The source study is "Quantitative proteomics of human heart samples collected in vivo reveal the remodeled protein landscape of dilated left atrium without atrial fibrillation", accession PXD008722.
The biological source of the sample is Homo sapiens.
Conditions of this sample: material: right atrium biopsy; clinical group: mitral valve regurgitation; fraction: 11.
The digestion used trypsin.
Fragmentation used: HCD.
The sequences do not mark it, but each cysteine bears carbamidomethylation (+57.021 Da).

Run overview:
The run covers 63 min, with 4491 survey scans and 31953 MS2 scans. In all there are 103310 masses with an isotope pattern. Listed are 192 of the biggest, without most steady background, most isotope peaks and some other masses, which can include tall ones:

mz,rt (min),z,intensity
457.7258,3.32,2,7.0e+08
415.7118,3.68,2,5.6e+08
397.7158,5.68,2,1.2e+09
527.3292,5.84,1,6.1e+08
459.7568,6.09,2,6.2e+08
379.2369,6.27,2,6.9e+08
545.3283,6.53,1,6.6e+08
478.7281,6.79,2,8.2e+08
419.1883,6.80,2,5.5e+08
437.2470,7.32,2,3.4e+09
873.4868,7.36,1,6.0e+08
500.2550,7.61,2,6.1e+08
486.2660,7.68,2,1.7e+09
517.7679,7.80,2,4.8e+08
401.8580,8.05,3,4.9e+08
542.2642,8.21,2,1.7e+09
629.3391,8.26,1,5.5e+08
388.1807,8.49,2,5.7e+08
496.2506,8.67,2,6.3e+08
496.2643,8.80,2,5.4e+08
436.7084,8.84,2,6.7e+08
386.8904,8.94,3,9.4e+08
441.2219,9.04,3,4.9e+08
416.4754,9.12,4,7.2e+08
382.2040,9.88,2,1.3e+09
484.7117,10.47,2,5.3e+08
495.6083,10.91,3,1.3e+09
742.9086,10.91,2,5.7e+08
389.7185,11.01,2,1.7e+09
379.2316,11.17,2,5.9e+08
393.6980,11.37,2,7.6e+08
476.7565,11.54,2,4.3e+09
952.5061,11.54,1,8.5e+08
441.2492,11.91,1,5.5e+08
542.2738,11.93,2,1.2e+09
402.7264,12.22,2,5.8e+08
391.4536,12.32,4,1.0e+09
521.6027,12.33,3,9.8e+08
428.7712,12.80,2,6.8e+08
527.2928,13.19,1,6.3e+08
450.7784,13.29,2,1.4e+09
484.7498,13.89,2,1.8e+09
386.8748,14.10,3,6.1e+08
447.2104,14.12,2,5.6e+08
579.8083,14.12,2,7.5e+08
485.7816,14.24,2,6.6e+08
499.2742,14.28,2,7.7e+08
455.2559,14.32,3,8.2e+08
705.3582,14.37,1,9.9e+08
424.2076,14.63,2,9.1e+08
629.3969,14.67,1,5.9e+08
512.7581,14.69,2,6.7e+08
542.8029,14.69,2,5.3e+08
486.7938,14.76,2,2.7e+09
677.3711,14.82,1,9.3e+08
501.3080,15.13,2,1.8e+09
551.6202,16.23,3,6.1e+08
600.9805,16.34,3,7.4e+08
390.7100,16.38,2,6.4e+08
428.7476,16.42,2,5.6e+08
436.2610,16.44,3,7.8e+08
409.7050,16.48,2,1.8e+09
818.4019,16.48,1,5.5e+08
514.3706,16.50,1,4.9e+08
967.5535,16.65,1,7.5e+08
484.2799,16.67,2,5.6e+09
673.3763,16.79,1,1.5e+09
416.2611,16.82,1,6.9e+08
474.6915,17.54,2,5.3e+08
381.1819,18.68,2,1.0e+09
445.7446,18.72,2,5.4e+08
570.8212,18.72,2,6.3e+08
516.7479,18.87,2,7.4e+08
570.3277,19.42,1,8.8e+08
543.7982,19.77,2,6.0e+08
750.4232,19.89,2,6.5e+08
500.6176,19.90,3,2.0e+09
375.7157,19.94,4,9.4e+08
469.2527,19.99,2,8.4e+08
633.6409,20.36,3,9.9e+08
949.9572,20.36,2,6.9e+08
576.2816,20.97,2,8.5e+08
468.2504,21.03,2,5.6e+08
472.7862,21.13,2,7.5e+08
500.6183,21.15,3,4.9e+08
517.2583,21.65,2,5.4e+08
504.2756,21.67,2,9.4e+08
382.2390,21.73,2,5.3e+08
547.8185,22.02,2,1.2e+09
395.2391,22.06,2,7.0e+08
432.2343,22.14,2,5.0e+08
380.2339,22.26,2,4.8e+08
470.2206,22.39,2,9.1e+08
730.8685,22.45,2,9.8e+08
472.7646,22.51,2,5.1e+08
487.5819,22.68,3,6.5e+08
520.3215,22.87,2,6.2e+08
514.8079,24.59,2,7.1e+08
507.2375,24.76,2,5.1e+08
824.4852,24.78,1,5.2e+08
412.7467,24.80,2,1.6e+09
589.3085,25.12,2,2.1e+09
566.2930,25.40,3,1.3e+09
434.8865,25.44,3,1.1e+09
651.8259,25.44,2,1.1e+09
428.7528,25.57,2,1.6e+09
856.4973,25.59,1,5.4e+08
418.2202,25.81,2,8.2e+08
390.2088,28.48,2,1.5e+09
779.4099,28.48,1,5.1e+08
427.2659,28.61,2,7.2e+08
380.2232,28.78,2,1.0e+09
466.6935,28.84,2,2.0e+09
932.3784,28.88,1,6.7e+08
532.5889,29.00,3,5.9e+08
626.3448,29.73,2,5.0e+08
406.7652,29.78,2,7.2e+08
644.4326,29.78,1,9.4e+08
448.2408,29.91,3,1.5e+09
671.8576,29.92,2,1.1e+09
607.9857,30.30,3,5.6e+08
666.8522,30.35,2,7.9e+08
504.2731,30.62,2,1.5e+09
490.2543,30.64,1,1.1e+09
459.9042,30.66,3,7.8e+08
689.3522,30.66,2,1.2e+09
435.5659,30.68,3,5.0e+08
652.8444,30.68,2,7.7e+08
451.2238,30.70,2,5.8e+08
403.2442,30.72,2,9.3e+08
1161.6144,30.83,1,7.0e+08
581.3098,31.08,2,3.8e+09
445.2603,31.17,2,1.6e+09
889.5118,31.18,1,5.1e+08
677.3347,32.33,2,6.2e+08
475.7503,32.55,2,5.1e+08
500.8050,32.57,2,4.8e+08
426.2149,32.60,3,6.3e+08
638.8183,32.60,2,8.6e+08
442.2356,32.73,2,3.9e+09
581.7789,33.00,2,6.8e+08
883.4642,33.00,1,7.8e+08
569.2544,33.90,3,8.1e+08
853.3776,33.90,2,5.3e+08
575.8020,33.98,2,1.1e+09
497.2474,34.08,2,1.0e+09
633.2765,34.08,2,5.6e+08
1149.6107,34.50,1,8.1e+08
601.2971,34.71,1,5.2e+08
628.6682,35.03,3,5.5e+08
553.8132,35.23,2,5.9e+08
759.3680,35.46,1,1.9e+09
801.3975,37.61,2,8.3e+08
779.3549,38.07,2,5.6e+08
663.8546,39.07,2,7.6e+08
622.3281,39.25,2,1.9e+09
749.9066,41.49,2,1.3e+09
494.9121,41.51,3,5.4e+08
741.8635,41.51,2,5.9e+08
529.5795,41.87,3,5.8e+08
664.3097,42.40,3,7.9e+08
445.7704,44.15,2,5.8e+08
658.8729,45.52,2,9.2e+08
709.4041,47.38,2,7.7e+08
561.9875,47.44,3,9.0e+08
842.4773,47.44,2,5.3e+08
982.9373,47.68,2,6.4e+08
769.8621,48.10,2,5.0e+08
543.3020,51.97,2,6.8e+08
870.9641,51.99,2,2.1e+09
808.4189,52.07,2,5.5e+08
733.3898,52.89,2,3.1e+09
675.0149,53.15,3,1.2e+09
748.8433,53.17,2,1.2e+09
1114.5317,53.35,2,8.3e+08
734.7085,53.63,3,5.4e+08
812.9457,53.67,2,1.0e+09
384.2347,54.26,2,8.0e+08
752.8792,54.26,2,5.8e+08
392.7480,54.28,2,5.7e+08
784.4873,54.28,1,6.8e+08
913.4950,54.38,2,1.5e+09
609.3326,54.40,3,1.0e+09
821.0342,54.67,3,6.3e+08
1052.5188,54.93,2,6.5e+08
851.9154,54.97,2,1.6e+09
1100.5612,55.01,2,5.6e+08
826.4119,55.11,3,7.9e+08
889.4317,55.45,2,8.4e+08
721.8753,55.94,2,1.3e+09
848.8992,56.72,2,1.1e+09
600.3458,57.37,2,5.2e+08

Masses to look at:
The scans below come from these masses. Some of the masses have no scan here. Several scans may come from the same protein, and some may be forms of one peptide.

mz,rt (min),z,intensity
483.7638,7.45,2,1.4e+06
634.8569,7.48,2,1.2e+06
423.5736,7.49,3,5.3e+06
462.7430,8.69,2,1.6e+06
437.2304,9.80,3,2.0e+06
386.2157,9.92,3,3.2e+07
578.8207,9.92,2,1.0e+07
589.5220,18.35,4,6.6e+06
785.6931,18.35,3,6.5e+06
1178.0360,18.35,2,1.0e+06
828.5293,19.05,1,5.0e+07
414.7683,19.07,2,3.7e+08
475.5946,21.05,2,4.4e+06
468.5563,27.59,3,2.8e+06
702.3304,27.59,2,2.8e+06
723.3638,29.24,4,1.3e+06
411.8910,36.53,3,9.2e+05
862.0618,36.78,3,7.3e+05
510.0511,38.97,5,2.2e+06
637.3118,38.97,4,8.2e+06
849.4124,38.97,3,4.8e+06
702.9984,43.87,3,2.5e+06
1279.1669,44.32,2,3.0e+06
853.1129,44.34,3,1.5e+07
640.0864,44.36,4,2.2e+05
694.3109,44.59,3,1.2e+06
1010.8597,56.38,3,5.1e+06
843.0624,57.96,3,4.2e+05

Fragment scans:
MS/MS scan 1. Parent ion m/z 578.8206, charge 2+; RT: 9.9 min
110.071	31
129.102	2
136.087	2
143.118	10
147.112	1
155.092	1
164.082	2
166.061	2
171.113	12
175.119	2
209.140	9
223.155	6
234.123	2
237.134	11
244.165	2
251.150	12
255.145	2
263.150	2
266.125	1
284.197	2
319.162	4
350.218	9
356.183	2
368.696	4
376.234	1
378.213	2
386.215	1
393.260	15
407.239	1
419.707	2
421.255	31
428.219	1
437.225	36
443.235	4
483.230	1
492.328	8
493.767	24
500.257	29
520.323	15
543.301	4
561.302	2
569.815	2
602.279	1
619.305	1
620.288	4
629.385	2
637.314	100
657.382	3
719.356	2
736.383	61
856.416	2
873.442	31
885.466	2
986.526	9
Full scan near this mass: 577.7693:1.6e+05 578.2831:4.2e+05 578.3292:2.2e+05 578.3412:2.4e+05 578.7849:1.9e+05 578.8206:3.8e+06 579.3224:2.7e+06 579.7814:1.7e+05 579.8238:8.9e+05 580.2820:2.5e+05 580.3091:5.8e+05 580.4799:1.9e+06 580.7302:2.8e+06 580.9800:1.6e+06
Peptide candidates: {"AVLHVHGGGGPR": "confident, 99%"}
Annotation: 175.119 = y_1, 386.215 = y_4, 443.235 = y_5, 500.257 = y_6, 637.314 = y_7, 319.162 = y_7++, 736.383 = y_8, 368.696 = y_8++, 873.442 = y_9, 437.225 = y_9++, 986.526 = y_10, 493.767 = y_10++, 543.301 = y_11++, 171.113 = b_2, 284.197 = b_3, 421.255 = b_4, 520.323 = b_5, 657.382 = b_6, 885.466 = b_10, 255.145 = y_2-NH3, 483.230 = y_6-NH3, 620.288 = y_7-NH3, 719.356 = y_8-NH3, 856.416 = y_9-NH3, 143.118 = a_2, 393.260 = a_4, 492.328 = a_5, 629.385 = a_6, 569.815 = precursor-H2O++, 209.140 = HV-CO internal, 223.155 = LH-CO internal, 237.134 = HV internal, 251.150 = LH internal, 350.218 = VLH internal, 110.071 = H immonium

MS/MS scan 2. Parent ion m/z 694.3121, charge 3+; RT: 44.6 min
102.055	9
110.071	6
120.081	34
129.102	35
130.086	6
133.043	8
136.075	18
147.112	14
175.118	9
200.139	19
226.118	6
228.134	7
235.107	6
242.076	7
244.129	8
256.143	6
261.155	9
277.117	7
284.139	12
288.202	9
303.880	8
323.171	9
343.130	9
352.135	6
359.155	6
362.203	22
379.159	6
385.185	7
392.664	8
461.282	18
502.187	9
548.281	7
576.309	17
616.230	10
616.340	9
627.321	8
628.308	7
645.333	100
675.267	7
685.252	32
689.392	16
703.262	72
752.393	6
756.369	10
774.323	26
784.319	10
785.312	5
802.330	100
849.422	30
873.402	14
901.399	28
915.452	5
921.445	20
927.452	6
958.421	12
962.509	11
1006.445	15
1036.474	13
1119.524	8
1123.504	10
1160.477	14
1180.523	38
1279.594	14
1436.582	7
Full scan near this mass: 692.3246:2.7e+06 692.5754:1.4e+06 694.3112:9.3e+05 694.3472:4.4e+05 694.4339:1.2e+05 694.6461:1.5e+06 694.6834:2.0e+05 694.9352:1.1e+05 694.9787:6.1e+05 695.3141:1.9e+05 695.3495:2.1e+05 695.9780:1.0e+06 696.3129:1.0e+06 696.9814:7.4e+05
Peptide candidates: {"DRDDNSVVGSDFEPWTNK": "confident, 99%"}
Annotation: 147.112 = y_1, 261.155 = y_2, 362.203 = y_3, 548.281 = y_4, 645.333 = y_5, 323.171 = y_5++, 921.445 = y_7, 1036.474 = y_8, 1123.504 = y_9, 1180.523 = y_10, 1279.594 = y_11, 502.187 = b_4, 616.230 = b_5, 703.262 = b_6, 352.135 = b_6++, 802.330 = b_7, 901.399 = b_8, 958.421 = b_9, 1160.477 = b_11, 1436.582 = b_13, 129.102 = y_1-H2O, 130.086 = y_1-NH3, 244.129 = y_2-NH3, 627.321 = y_5-H2O, 628.308 = y_5-NH3, 756.369 = y_6-H2O, 685.252 = b_6-H2O, 343.130 = b_6-H2O++, 784.319 = b_7-H2O, 785.312 = b_7-NH3, 392.664 = b_7-H2O++, 675.267 = a_6, 873.402 = a_8, 256.143 = PW-CO internal, 277.117 = FE internal, 284.139 = PW internal, 359.155 = VGSD internal, 385.185 = PWT internal, 102.055 = E immonium, 120.081 = F immonium

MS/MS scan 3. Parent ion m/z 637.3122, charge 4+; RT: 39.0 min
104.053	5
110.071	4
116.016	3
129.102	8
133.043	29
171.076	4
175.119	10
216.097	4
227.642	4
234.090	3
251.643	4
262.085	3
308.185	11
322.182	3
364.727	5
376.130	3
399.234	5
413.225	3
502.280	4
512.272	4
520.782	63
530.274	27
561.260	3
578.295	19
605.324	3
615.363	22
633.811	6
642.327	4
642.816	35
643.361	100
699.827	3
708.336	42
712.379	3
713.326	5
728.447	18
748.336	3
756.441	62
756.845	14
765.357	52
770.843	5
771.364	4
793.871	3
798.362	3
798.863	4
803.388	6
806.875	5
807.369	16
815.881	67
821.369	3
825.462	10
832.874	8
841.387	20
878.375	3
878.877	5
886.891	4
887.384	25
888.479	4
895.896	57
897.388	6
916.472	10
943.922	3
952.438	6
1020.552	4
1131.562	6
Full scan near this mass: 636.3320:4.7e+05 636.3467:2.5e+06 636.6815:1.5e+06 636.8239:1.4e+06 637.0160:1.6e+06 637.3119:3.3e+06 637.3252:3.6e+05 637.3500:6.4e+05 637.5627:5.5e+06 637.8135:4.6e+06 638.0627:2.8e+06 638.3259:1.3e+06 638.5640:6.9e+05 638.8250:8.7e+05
Peptide candidates: {"LREMLICTNMEDLREQTHTR": "confident, 99%"}
Annotation: 175.119 = y_1, 413.225 = y_3, 642.327 = y_5, 520.782 = y_8++, 578.295 = y_9++, 642.816 = y_10++, 708.336 = y_11++, 765.357 = y_12++, 815.881 = y_13++, 895.896 = y_14++, 952.438 = y_15++, 399.234 = b_3, 530.274 = b_4, 643.361 = b_5, 322.182 = b_5++, 756.441 = b_6, 916.472 = b_7, 1131.562 = b_9, 633.811 = y_10-H2O++, 699.827 = y_11-NH3++, 756.845 = y_12-NH3++, 806.875 = y_13-H2O++, 807.369 = y_13-NH3++, 886.891 = y_14-H2O++, 887.384 = y_14-NH3++, 943.922 = y_15-NH3++, 502.280 = a_4, 615.363 = a_5, 728.447 = a_6, 888.479 = a_7, 216.097 = TN internal, 234.090 = CT-CO internal, 262.085 = CT internal, 376.130 = CTN internal, 104.053 = M immonium, 110.071 = H immonium, 133.043 = C(cam) immonium

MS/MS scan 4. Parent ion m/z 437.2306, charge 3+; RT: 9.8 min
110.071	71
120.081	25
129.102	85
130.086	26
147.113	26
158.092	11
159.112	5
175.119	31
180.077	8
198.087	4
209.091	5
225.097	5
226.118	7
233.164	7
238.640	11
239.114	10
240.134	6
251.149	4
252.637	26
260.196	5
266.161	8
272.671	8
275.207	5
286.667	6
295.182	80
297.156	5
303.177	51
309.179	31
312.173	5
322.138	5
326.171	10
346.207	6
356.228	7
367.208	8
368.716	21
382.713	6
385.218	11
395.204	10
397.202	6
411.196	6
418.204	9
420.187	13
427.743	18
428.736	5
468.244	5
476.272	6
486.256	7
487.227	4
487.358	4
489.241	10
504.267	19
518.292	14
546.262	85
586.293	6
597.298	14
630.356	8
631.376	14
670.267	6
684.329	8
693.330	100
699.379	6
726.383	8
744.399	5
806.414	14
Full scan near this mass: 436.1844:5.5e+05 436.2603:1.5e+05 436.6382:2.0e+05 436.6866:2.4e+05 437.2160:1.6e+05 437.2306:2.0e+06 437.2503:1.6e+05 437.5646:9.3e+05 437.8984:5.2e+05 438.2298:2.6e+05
Peptide candidates: {"HKTHIFGADGAR": "confident, 99%"}
Annotation: 175.119 = y_1, 303.177 = y_3, 418.204 = y_4, 489.241 = y_5, 546.262 = y_6, 693.330 = y_7, 806.414 = y_8, 266.161 = b_2, 367.208 = b_3, 504.267 = b_4, 252.637 = b_4++, 309.179 = b_5++, 382.713 = b_6++, 158.092 = y_1-NH3, 486.256 = b_4-H2O, 476.272 = a_4, 239.114 = TH internal, 251.149 = HI internal, 110.071 = H immonium, 120.081 = F immonium
Probably mixed in: LRDPDSHIVKK, 3+, precursor 436.59. Ions: 147.113 = y_1, 275.207 = y_2, 385.218 = b_3, 487.358 = y_4, 597.298 = b_5, 684.329 = b_6

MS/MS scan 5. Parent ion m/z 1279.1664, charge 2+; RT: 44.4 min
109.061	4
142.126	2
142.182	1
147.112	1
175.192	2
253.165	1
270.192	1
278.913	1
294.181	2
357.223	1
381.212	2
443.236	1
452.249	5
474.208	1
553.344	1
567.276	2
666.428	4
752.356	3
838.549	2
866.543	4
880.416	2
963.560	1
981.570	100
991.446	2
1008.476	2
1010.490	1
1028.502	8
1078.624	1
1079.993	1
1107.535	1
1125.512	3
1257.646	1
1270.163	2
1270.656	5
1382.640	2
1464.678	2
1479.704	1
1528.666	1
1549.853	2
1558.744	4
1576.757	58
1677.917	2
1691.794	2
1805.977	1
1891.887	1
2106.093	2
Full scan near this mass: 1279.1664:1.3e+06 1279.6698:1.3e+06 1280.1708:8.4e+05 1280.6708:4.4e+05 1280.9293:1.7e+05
Peptide candidates: {"LRSPVISIDPPSSTVQQGQDASFK": "confident, 99%"}
Annotation: 147.112 = y_1, 294.181 = y_2, 381.212 = y_3, 452.249 = y_4, 567.276 = y_5, 752.356 = y_7, 880.416 = y_8, 1008.476 = y_9, 1107.535 = y_10, 1382.640 = y_13, 1479.704 = y_14, 1576.757 = y_15, 1691.794 = y_16, 1891.887 = y_18, 270.192 = b_2, 357.223 = b_3, 553.344 = b_5, 666.428 = b_6, 866.543 = b_8, 981.570 = b_9, 1078.624 = b_10, 1549.853 = b_15, 1677.917 = b_16, 1805.977 = b_17, 2106.093 = b_20, 991.446 = y_9-NH3, 1558.744 = y_15-H2O, 253.165 = b_2-NH3, 963.560 = b_9-H2O, 838.549 = a_8, 1270.163 = precursor-H2O++, 1270.656 = precursor-NH3++

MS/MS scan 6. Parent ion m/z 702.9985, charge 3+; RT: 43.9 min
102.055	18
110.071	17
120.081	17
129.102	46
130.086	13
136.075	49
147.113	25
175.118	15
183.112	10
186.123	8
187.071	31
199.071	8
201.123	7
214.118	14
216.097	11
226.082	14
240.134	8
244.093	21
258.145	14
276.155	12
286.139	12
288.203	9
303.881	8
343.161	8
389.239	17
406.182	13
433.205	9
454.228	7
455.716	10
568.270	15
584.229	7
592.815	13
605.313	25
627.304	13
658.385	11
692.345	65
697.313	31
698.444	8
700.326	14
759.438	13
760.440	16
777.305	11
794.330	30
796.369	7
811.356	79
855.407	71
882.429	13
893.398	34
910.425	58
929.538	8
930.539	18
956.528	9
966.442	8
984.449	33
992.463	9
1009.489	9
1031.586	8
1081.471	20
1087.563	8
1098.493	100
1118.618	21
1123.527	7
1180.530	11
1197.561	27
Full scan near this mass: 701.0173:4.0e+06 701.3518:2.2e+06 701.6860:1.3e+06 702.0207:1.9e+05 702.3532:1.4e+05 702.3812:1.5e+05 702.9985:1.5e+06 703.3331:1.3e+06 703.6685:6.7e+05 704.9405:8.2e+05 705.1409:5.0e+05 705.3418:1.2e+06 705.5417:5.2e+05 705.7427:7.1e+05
Peptide candidates: {"(pyro)-QVKDNENVVNEYSSELEK": "confident, 99%"}
Annotation: 147.113 = y_1, 276.155 = y_2, 389.239 = y_3, 605.313 = y_5, 692.345 = y_6, 855.407 = y_7, 984.449 = y_8, 1098.493 = y_9, 1197.561 = y_10, 454.228 = b_4, 568.270 = b_5, 697.313 = b_6, 811.356 = b_7, 406.182 = b_7++, 910.425 = b_8, 455.716 = b_8++, 1009.489 = b_9, 1123.527 = b_10, 129.102 = y_1-H2O, 130.086 = y_1-NH3, 258.145 = y_2-H2O, 966.442 = y_8-H2O, 1081.471 = y_9-NH3, 1180.530 = y_10-NH3, 794.330 = b_7-NH3, 893.398 = b_8-NH3, 992.463 = b_9-NH3, 183.112 = a_2, 882.429 = a_8, 186.123 = NV-CO internal, 214.118 = NV internal, 216.097 = NE-CO internal, 226.082 = NE-H2O internal, 244.093 = NE internal, 343.161 = ENV internal, 102.055 = E immonium, 136.075 = Y immonium

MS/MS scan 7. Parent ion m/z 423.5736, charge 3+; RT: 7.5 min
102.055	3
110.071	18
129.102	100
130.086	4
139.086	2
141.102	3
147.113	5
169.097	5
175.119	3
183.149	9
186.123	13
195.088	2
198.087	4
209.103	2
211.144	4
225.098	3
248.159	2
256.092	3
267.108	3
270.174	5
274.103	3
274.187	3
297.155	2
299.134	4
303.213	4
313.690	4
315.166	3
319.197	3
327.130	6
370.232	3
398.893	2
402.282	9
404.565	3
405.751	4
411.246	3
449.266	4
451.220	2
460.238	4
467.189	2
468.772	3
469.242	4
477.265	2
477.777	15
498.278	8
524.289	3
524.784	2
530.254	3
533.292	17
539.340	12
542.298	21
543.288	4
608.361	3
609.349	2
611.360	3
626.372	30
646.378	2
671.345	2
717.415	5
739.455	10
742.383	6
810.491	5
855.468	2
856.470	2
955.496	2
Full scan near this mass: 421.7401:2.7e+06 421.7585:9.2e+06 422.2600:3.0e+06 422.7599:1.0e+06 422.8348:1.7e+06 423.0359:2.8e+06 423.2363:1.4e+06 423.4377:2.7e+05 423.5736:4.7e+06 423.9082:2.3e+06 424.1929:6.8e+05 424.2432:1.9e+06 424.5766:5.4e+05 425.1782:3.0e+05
Peptide candidates: {"GKEGSALSHVRK": "confident, 99%"}
Annotation: 147.113 = y_1, 303.213 = y_2, 402.282 = y_3, 539.340 = y_4, 270.174 = y_4++, 626.372 = y_5, 313.690 = y_5++, 739.455 = y_6, 370.232 = y_6++, 810.491 = y_7, 405.751 = y_7++, 449.266 = y_8++, 477.777 = y_9++, 542.298 = y_10++, 404.565 = y_11+++, 186.123 = b_2, 315.166 = b_3, 530.254 = b_6, 129.102 = y_1-H2O, 130.086 = y_1-NH3, 608.361 = y_5-H2O, 609.349 = y_5-NH3, 468.772 = y_9-H2O++, 533.292 = y_10-H2O++, 169.097 = b_2-NH3, 297.155 = b_3-H2O, 225.098 = SH internal, 256.092 = EGS-H2O internal, 274.103 = EGS internal, 102.055 = E immonium, 110.071 = H immonium
Probably mixed in: KKGHHEAEIKPLAQSHATK, 5+, precursor 422.84. Ions: 248.159 = y_2, 319.197 = y_3, 543.288 = y_5, 671.345 = y_6, 742.383 = y_7, 855.468 = y_8

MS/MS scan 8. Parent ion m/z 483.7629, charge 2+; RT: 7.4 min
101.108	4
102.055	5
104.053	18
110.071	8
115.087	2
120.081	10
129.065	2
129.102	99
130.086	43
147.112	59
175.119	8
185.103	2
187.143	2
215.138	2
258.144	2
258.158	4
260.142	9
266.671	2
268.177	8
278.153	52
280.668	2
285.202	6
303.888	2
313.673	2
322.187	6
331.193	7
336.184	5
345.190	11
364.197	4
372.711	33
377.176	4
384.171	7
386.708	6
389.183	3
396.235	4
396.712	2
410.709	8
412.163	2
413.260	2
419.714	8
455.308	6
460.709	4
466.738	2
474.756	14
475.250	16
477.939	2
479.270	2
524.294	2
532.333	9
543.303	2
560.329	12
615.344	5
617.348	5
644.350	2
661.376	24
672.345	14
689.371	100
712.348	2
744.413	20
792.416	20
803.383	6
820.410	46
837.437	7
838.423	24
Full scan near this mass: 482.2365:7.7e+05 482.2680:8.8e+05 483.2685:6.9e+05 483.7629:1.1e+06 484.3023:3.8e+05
Peptide candidates: {"KRQFEMK": "confident, 99%"}
Annotation: 147.112 = y_1, 278.153 = y_2, 838.423 = y_6, 419.714 = y_6++, 285.202 = b_2, 413.260 = b_3, 560.329 = b_4, 280.668 = b_4++, 689.371 = b_5, 345.190 = b_5++, 820.410 = b_6, 410.709 = b_6++, 129.102 = y_1-H2O, 130.086 = y_1-NH3, 260.142 = y_2-H2O, 389.183 = y_3-H2O, 268.177 = b_2-NH3, 396.235 = b_3-NH3, 543.303 = b_4-NH3, 672.345 = b_5-NH3, 336.184 = b_5-H2O++, 803.383 = b_6-NH3, 101.108 = a_1, 532.333 = a_4, 661.376 = a_5, 792.416 = a_6, 474.756 = precursor-H2O++, 475.250 = precursor-NH3++, 102.055 = E immonium, 104.053 = M immonium, 120.081 = F immonium

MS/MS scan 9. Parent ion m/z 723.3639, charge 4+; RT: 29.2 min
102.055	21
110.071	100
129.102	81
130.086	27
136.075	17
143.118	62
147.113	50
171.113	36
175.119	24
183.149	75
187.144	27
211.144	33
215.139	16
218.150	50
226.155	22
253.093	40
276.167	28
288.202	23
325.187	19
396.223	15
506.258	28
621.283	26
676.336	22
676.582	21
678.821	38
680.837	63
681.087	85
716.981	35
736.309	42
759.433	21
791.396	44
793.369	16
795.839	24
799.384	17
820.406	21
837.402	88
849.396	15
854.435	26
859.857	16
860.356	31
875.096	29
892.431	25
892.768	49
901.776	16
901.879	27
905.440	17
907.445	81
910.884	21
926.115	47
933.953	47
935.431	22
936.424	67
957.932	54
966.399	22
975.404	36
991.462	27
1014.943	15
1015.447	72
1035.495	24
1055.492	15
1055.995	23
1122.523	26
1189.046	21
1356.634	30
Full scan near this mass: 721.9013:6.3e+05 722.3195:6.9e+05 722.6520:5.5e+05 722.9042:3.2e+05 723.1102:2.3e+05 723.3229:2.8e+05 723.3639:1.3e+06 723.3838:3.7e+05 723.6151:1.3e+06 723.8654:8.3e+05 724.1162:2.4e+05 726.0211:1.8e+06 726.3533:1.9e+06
Peptide candidates: {"AVPLNASKQDGPMPKPHSVSLN(deam)DTETR": "confident, 99%"}
Annotation: 175.119 = y_1, 276.167 = y_2, 506.258 = y_4, 621.283 = y_5, 736.309 = y_6, 849.396 = y_7, 936.424 = y_8, 1035.495 = y_9, 1122.523 = y_10, 1356.634 = y_12, 678.821 = y_12++, 791.396 = y_14++, 905.440 = y_16++, 933.953 = y_17++, 991.462 = y_18++, 1055.492 = y_19++, 799.384 = y_22+++, 837.402 = y_23+++, 875.096 = y_24+++, 907.445 = y_25+++, 680.837 = y_25++++, 171.113 = b_2, 143.118 = a_2, 183.149 = PL-CO internal, 211.144 = PL internal, 226.155 = PK internal, 325.187 = PLN internal, 396.223 = PLNA internal, 102.055 = E immonium, 110.071 = H immonium, 681.087 = y_25++++ M+1, 1055.995 = y_19++ M+1

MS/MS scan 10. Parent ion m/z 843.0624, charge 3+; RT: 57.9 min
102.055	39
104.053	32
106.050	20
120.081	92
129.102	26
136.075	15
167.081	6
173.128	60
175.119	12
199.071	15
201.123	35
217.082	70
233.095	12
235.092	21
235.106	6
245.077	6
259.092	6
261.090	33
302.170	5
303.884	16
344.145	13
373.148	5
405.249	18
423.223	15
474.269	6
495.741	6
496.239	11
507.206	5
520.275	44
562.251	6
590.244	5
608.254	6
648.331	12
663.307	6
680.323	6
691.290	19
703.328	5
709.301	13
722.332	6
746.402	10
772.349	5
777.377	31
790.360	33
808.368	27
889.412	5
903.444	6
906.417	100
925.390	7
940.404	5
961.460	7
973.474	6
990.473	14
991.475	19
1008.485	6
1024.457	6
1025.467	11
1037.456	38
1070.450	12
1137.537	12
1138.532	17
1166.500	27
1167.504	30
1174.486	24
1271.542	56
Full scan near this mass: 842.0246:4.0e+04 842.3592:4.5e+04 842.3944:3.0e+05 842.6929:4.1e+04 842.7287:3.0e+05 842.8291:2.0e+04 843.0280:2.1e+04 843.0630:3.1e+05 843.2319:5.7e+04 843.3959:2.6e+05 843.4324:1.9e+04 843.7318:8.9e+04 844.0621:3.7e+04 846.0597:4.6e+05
Peptide candidates: {"SLTYDEVISFVPPPLDQEEMES selected as M+2": "probable, 90%"}
Annotation: 106.050 = y_1, 235.092 = y_2, 1174.486 = y_10, 1271.542 = y_11, 201.123 = b_2, 302.170 = b_3, 709.301 = b_6, 808.368 = b_7, 1008.485 = b_9, 217.082 = y_2-H2O, 562.251 = b_5-H2O, 691.290 = b_6-H2O, 790.360 = b_7-H2O, 903.444 = b_8-H2O, 990.473 = b_9-H2O, 1137.537 = b_10-H2O, 173.128 = a_2, 233.095 = EM-CO internal, 235.106 = SF internal, 245.077 = DE internal, 259.092 = EE internal, 261.090 = EM internal, 344.145 = DEV internal, 405.249 = PPPL internal, 423.223 = PPLD internal, 507.206 = YDEV internal, 520.275 = PPPLD internal, 648.331 = PPPLDQ internal, 680.323 = PPLDQE internal, 102.055 = E immonium, 104.053 = M immonium, 120.081 = F immonium, 136.075 = Y immonium, 991.475 = b_9-H2O M+1, 1138.532 = b_10-H2O M+1

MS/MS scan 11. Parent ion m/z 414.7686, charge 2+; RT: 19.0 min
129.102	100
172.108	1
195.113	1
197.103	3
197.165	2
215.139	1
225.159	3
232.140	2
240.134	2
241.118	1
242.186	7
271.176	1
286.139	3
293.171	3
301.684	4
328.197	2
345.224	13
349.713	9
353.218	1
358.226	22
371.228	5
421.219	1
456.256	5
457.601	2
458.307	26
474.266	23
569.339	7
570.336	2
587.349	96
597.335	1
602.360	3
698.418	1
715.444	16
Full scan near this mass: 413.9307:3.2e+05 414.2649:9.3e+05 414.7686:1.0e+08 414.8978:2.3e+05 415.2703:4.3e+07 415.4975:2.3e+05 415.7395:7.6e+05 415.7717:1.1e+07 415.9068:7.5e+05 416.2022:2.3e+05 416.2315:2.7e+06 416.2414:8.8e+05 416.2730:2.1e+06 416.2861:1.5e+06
Peptide candidates: {"LKEIGRI": "probable, 85%"}
Annotation: 345.224 = y_3, 458.307 = y_4, 587.349 = y_5, 715.444 = y_6, 358.226 = y_6++, 242.186 = b_2, 371.228 = b_3, 328.197 = y_3-NH3, 569.339 = y_5-H2O, 698.418 = y_6-NH3, 349.713 = y_6-NH3++, 225.159 = b_2-NH3, 353.218 = b_3-H2O, 456.256 = EIGR internal

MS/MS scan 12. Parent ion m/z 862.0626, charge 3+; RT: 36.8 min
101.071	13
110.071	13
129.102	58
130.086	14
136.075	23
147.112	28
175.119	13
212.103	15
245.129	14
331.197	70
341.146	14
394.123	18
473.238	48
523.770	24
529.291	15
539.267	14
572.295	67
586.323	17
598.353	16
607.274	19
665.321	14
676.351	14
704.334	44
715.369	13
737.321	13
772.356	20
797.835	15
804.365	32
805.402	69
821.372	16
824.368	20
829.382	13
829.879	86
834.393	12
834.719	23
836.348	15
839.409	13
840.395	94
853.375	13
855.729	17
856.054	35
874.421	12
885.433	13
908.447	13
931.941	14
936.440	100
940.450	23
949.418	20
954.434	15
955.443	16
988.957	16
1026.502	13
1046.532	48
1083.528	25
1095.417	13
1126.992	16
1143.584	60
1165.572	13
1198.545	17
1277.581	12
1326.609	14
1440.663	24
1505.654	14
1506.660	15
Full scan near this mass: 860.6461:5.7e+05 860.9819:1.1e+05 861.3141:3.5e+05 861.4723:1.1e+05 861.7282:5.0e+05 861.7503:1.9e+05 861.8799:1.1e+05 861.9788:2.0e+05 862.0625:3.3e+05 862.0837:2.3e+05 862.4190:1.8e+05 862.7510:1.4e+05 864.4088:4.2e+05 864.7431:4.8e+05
Peptide candidates: {"LRCVFEMPNENDKLNDM(ox)EPSK selected as M+2": "likely, 75%", "LRCVFEMPN(deam)ENDKLNDM(ox)EPSK selected as M+1": "unlikely, 15%"}
Deamidation and a 13C precursor both add about 1 Da.
Annotation (top candidate): 147.112 = y_1, 331.197 = y_3, 607.274 = y_5, 836.348 = y_7, 949.418 = y_8, 539.267 = y_9++, 529.291 = b_4, 676.351 = b_5, 805.402 = b_6, 936.440 = b_7, 1505.654 = b_12, 129.102 = y_1-H2O, 130.086 = y_1-NH3, 885.433 = y_8-CH4SO, 908.447 = a_7, 341.146 = PNE internal, 1506.660 = b_12 M+1

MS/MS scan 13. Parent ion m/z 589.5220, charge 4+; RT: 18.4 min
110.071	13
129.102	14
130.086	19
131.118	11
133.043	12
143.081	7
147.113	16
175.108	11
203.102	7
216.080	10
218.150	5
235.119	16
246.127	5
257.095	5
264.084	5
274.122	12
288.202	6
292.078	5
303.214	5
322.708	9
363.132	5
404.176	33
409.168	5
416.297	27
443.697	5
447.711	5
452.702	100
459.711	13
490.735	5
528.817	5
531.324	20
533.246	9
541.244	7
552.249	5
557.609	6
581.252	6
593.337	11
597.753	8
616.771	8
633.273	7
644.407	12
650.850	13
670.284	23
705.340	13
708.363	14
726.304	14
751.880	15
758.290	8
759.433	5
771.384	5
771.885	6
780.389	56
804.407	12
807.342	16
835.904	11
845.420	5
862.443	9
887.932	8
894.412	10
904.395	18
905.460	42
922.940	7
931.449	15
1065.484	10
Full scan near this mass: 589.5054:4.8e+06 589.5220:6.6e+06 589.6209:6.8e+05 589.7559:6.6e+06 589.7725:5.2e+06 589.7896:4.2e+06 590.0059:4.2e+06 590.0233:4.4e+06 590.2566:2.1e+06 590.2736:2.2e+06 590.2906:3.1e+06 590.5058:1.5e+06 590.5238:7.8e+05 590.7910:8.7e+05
Peptide candidates: {"TTCMSSQGSDDEQIKRENIR": "confident, 99%"}
Annotation: 288.202 = y_2, 528.817 = y_8++, 593.337 = y_9++, 650.850 = y_10++, 708.363 = y_11++, 751.880 = y_12++, 780.389 = y_13++, 887.932 = y_15++, 931.449 = y_16++, 203.102 = b_2, 363.132 = b_3, 771.384 = y_13-H2O++, 835.904 = y_14-NH3++, 922.940 = y_16-NH3++, 175.108 = a_2, 133.043 = C(cam) immonium, 771.885 = y_13-H2O++ M+1

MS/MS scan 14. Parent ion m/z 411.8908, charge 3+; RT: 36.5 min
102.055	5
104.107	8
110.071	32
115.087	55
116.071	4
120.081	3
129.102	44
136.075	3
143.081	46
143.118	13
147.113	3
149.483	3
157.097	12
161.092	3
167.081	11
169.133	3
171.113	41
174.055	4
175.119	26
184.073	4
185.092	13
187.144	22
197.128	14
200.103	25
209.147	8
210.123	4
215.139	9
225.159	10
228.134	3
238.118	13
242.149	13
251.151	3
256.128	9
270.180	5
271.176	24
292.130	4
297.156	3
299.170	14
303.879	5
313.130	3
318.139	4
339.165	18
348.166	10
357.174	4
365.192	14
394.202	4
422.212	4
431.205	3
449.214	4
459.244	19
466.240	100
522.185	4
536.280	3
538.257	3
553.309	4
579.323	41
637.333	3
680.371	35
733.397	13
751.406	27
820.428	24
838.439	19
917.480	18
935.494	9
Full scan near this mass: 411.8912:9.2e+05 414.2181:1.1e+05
Peptide candidates: {"AAGVPSATITW(kyn)R": "probable, 90%"}
Annotation: 175.119 = y_1, 365.192 = y_2, 466.240 = y_3, 579.323 = y_4, 680.371 = y_5, 751.406 = y_6, 838.439 = y_7, 935.494 = y_8, 143.081 = b_2, 200.103 = b_3, 299.170 = b_4, 348.166 = y_2-NH3, 449.214 = y_3-NH3, 733.397 = y_6-H2O, 820.428 = y_7-H2O, 917.480 = y_8-H2O, 459.244 = y_8-H2O++, 536.280 = b_7-H2O, 637.333 = b_8-H2O, 115.087 = a_2, 271.176 = a_4, 129.102 = GV-CO internal, 157.097 = GV internal, 167.081 = PS-H2O internal, 169.133 = VP-CO internal, 185.092 = PS internal, 187.144 = TI-CO internal, 197.128 = VP internal, 215.139 = TI internal, 228.134 = AGV internal, 238.118 = PSA-H2O internal, 256.128 = PSA internal, 292.130 = TW(kyn) internal, 357.174 = PSAT internal

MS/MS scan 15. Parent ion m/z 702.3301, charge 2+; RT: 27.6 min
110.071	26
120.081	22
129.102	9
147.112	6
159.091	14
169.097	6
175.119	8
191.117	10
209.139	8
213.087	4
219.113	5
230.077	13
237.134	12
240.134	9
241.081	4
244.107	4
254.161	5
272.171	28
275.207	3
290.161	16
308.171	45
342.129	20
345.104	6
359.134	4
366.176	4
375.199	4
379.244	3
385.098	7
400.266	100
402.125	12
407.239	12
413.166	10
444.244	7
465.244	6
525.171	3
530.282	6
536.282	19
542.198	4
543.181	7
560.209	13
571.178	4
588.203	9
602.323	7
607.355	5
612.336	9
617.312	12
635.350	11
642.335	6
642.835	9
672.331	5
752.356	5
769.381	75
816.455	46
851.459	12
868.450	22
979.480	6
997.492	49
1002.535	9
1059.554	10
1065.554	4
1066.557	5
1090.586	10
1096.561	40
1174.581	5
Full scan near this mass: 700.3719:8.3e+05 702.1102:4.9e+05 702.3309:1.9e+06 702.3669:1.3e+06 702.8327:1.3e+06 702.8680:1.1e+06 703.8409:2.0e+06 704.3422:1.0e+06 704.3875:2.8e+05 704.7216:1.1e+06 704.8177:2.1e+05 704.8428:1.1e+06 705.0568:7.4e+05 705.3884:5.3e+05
Peptide candidates: {"DNDGWLTSDPRK": "confident, 99%"}
Annotation: 147.112 = y_1, 400.266 = y_3, 602.323 = y_5, 816.455 = y_7, 1002.535 = y_8, 1059.554 = y_9, 530.282 = y_9++, 1174.581 = y_10, 230.077 = b_2, 345.104 = b_3, 402.125 = b_4, 588.203 = b_5, 129.102 = y_1-H2O, 385.098 = b_4-NH3, 571.178 = b_5-NH3, 560.209 = a_5, 359.134 = DGW internal, 159.091 = W immonium

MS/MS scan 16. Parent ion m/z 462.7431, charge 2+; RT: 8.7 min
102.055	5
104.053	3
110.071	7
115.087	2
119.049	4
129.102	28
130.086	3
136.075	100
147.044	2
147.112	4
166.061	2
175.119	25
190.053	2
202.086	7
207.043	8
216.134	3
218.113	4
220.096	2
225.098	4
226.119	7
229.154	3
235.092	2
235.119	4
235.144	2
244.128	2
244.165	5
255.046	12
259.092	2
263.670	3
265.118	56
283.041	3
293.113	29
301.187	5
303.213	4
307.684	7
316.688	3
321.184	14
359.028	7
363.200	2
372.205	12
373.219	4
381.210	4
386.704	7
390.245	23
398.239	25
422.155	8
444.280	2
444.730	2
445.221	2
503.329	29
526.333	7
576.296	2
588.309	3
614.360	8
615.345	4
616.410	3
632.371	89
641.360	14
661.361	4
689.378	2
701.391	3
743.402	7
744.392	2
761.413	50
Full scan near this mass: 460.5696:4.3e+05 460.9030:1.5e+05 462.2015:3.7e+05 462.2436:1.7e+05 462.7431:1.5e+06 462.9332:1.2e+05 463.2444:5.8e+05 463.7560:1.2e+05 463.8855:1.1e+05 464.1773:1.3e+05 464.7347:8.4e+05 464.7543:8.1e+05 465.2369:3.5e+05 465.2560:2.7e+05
Peptide candidates: {"YQ(deam)EISKR": "confident, 99%"}
Annotation: 175.119 = y_1, 303.213 = y_2, 390.245 = y_3, 503.329 = y_4, 632.371 = y_5, 316.688 = y_5++, 761.413 = y_6, 381.210 = y_6++, 293.113 = b_2, 422.155 = b_3, 373.219 = y_3-NH3, 614.360 = y_5-H2O, 615.345 = y_5-NH3, 307.684 = y_5-H2O++, 743.402 = y_6-H2O, 744.392 = y_6-NH3, 372.205 = y_6-H2O++, 265.118 = a_2, 216.134 = SK internal, 259.092 = Q(deam)E internal, 102.055 = E immonium, 136.075 = Y immonium

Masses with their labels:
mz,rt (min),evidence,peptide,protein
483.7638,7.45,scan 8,KRQFEMK,PPP1R2
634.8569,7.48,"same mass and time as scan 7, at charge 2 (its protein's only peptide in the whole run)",GKEGSALSHVRK,LSM12 (rests on one peptide)
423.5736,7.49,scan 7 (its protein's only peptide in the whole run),GKEGSALSHVRK,LSM12 (rests on one peptide)
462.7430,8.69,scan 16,YQ(deam)EISKR,NDUFA7
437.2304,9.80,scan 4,HKTHIFGADGAR,NUBPL
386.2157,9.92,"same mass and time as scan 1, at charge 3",AVLHVHGGGGPR,HSPG2
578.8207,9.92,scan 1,AVLHVHGGGGPR,HSPG2
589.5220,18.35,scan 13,TTCMSSQGSDDEQIKRENIR,SEPTIN10
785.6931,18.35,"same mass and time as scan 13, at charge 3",TTCMSSQGSDDEQIKRENIR,SEPTIN10
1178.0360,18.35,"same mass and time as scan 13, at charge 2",TTCMSSQGSDDEQIKRENIR,SEPTIN10
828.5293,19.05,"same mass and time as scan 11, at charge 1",LKEIGRI,-
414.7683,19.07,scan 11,LKEIGRI,-
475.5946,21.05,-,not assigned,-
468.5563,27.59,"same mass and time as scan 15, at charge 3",DNDGWLTSDPRK,FGB
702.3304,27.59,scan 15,DNDGWLTSDPRK,FGB
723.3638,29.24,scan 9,AVPLNASKQDGPMPKPHSVSLN(deam)DTETR,VAPA
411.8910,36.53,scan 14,AAGVPSATITW(kyn)R,HSPG2
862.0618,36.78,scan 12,LRCVFEMPNENDKLNDM(ox)EPSK selected as M+2 (uncertain),VAPA
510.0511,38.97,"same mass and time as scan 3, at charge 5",LREMLICTNMEDLREQTHTR,SEPTIN10
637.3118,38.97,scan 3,LREMLICTNMEDLREQTHTR,SEPTIN10
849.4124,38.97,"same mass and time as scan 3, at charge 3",LREMLICTNMEDLREQTHTR,SEPTIN10
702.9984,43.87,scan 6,(pyro)-QVKDNENVVNEYSSELEK,FGB
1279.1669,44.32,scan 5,LRSPVISIDPPSSTVQQGQDASFK,HSPG2
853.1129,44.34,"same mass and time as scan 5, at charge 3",LRSPVISIDPPSSTVQQGQDASFK,HSPG2
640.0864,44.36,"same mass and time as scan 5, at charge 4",LRSPVISIDPPSSTVQQGQDASFK,HSPG2
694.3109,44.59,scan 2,DRDDNSVVGSDFEPWTNK,VPS35L
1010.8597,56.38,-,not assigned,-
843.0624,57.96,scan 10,SLTYDEVISFVPPPLDQEEMES selected as M+2,MAPK14

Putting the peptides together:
- Scans 1, 5 and 14: 3 peptides of Basement membrane-specific heparan sulfate proteoglycan core protein (HSPG2, P98160). These scans cover residues 1946-1957, 1979-1990 and 3019-3042 of its 4391 residues.
- Scans 3 and 13: 2 peptides of Septin-10 (SEPTIN10, Q9P0V9). These scans cover residues 20-39 and 298-317 of its 454 residues.
- Scans 6 and 15: 2 peptides of Fibrinogen beta chain (FGB, P02675). These scans cover residues 161-178 and 411-422 of its 491 residues.
- Scans 9 and 12: 2 peptides of Vesicle-associated membrane protein-associated protein A (VAPA, Q9P0L0). These scans cover residues 126-173 of its 249 residues.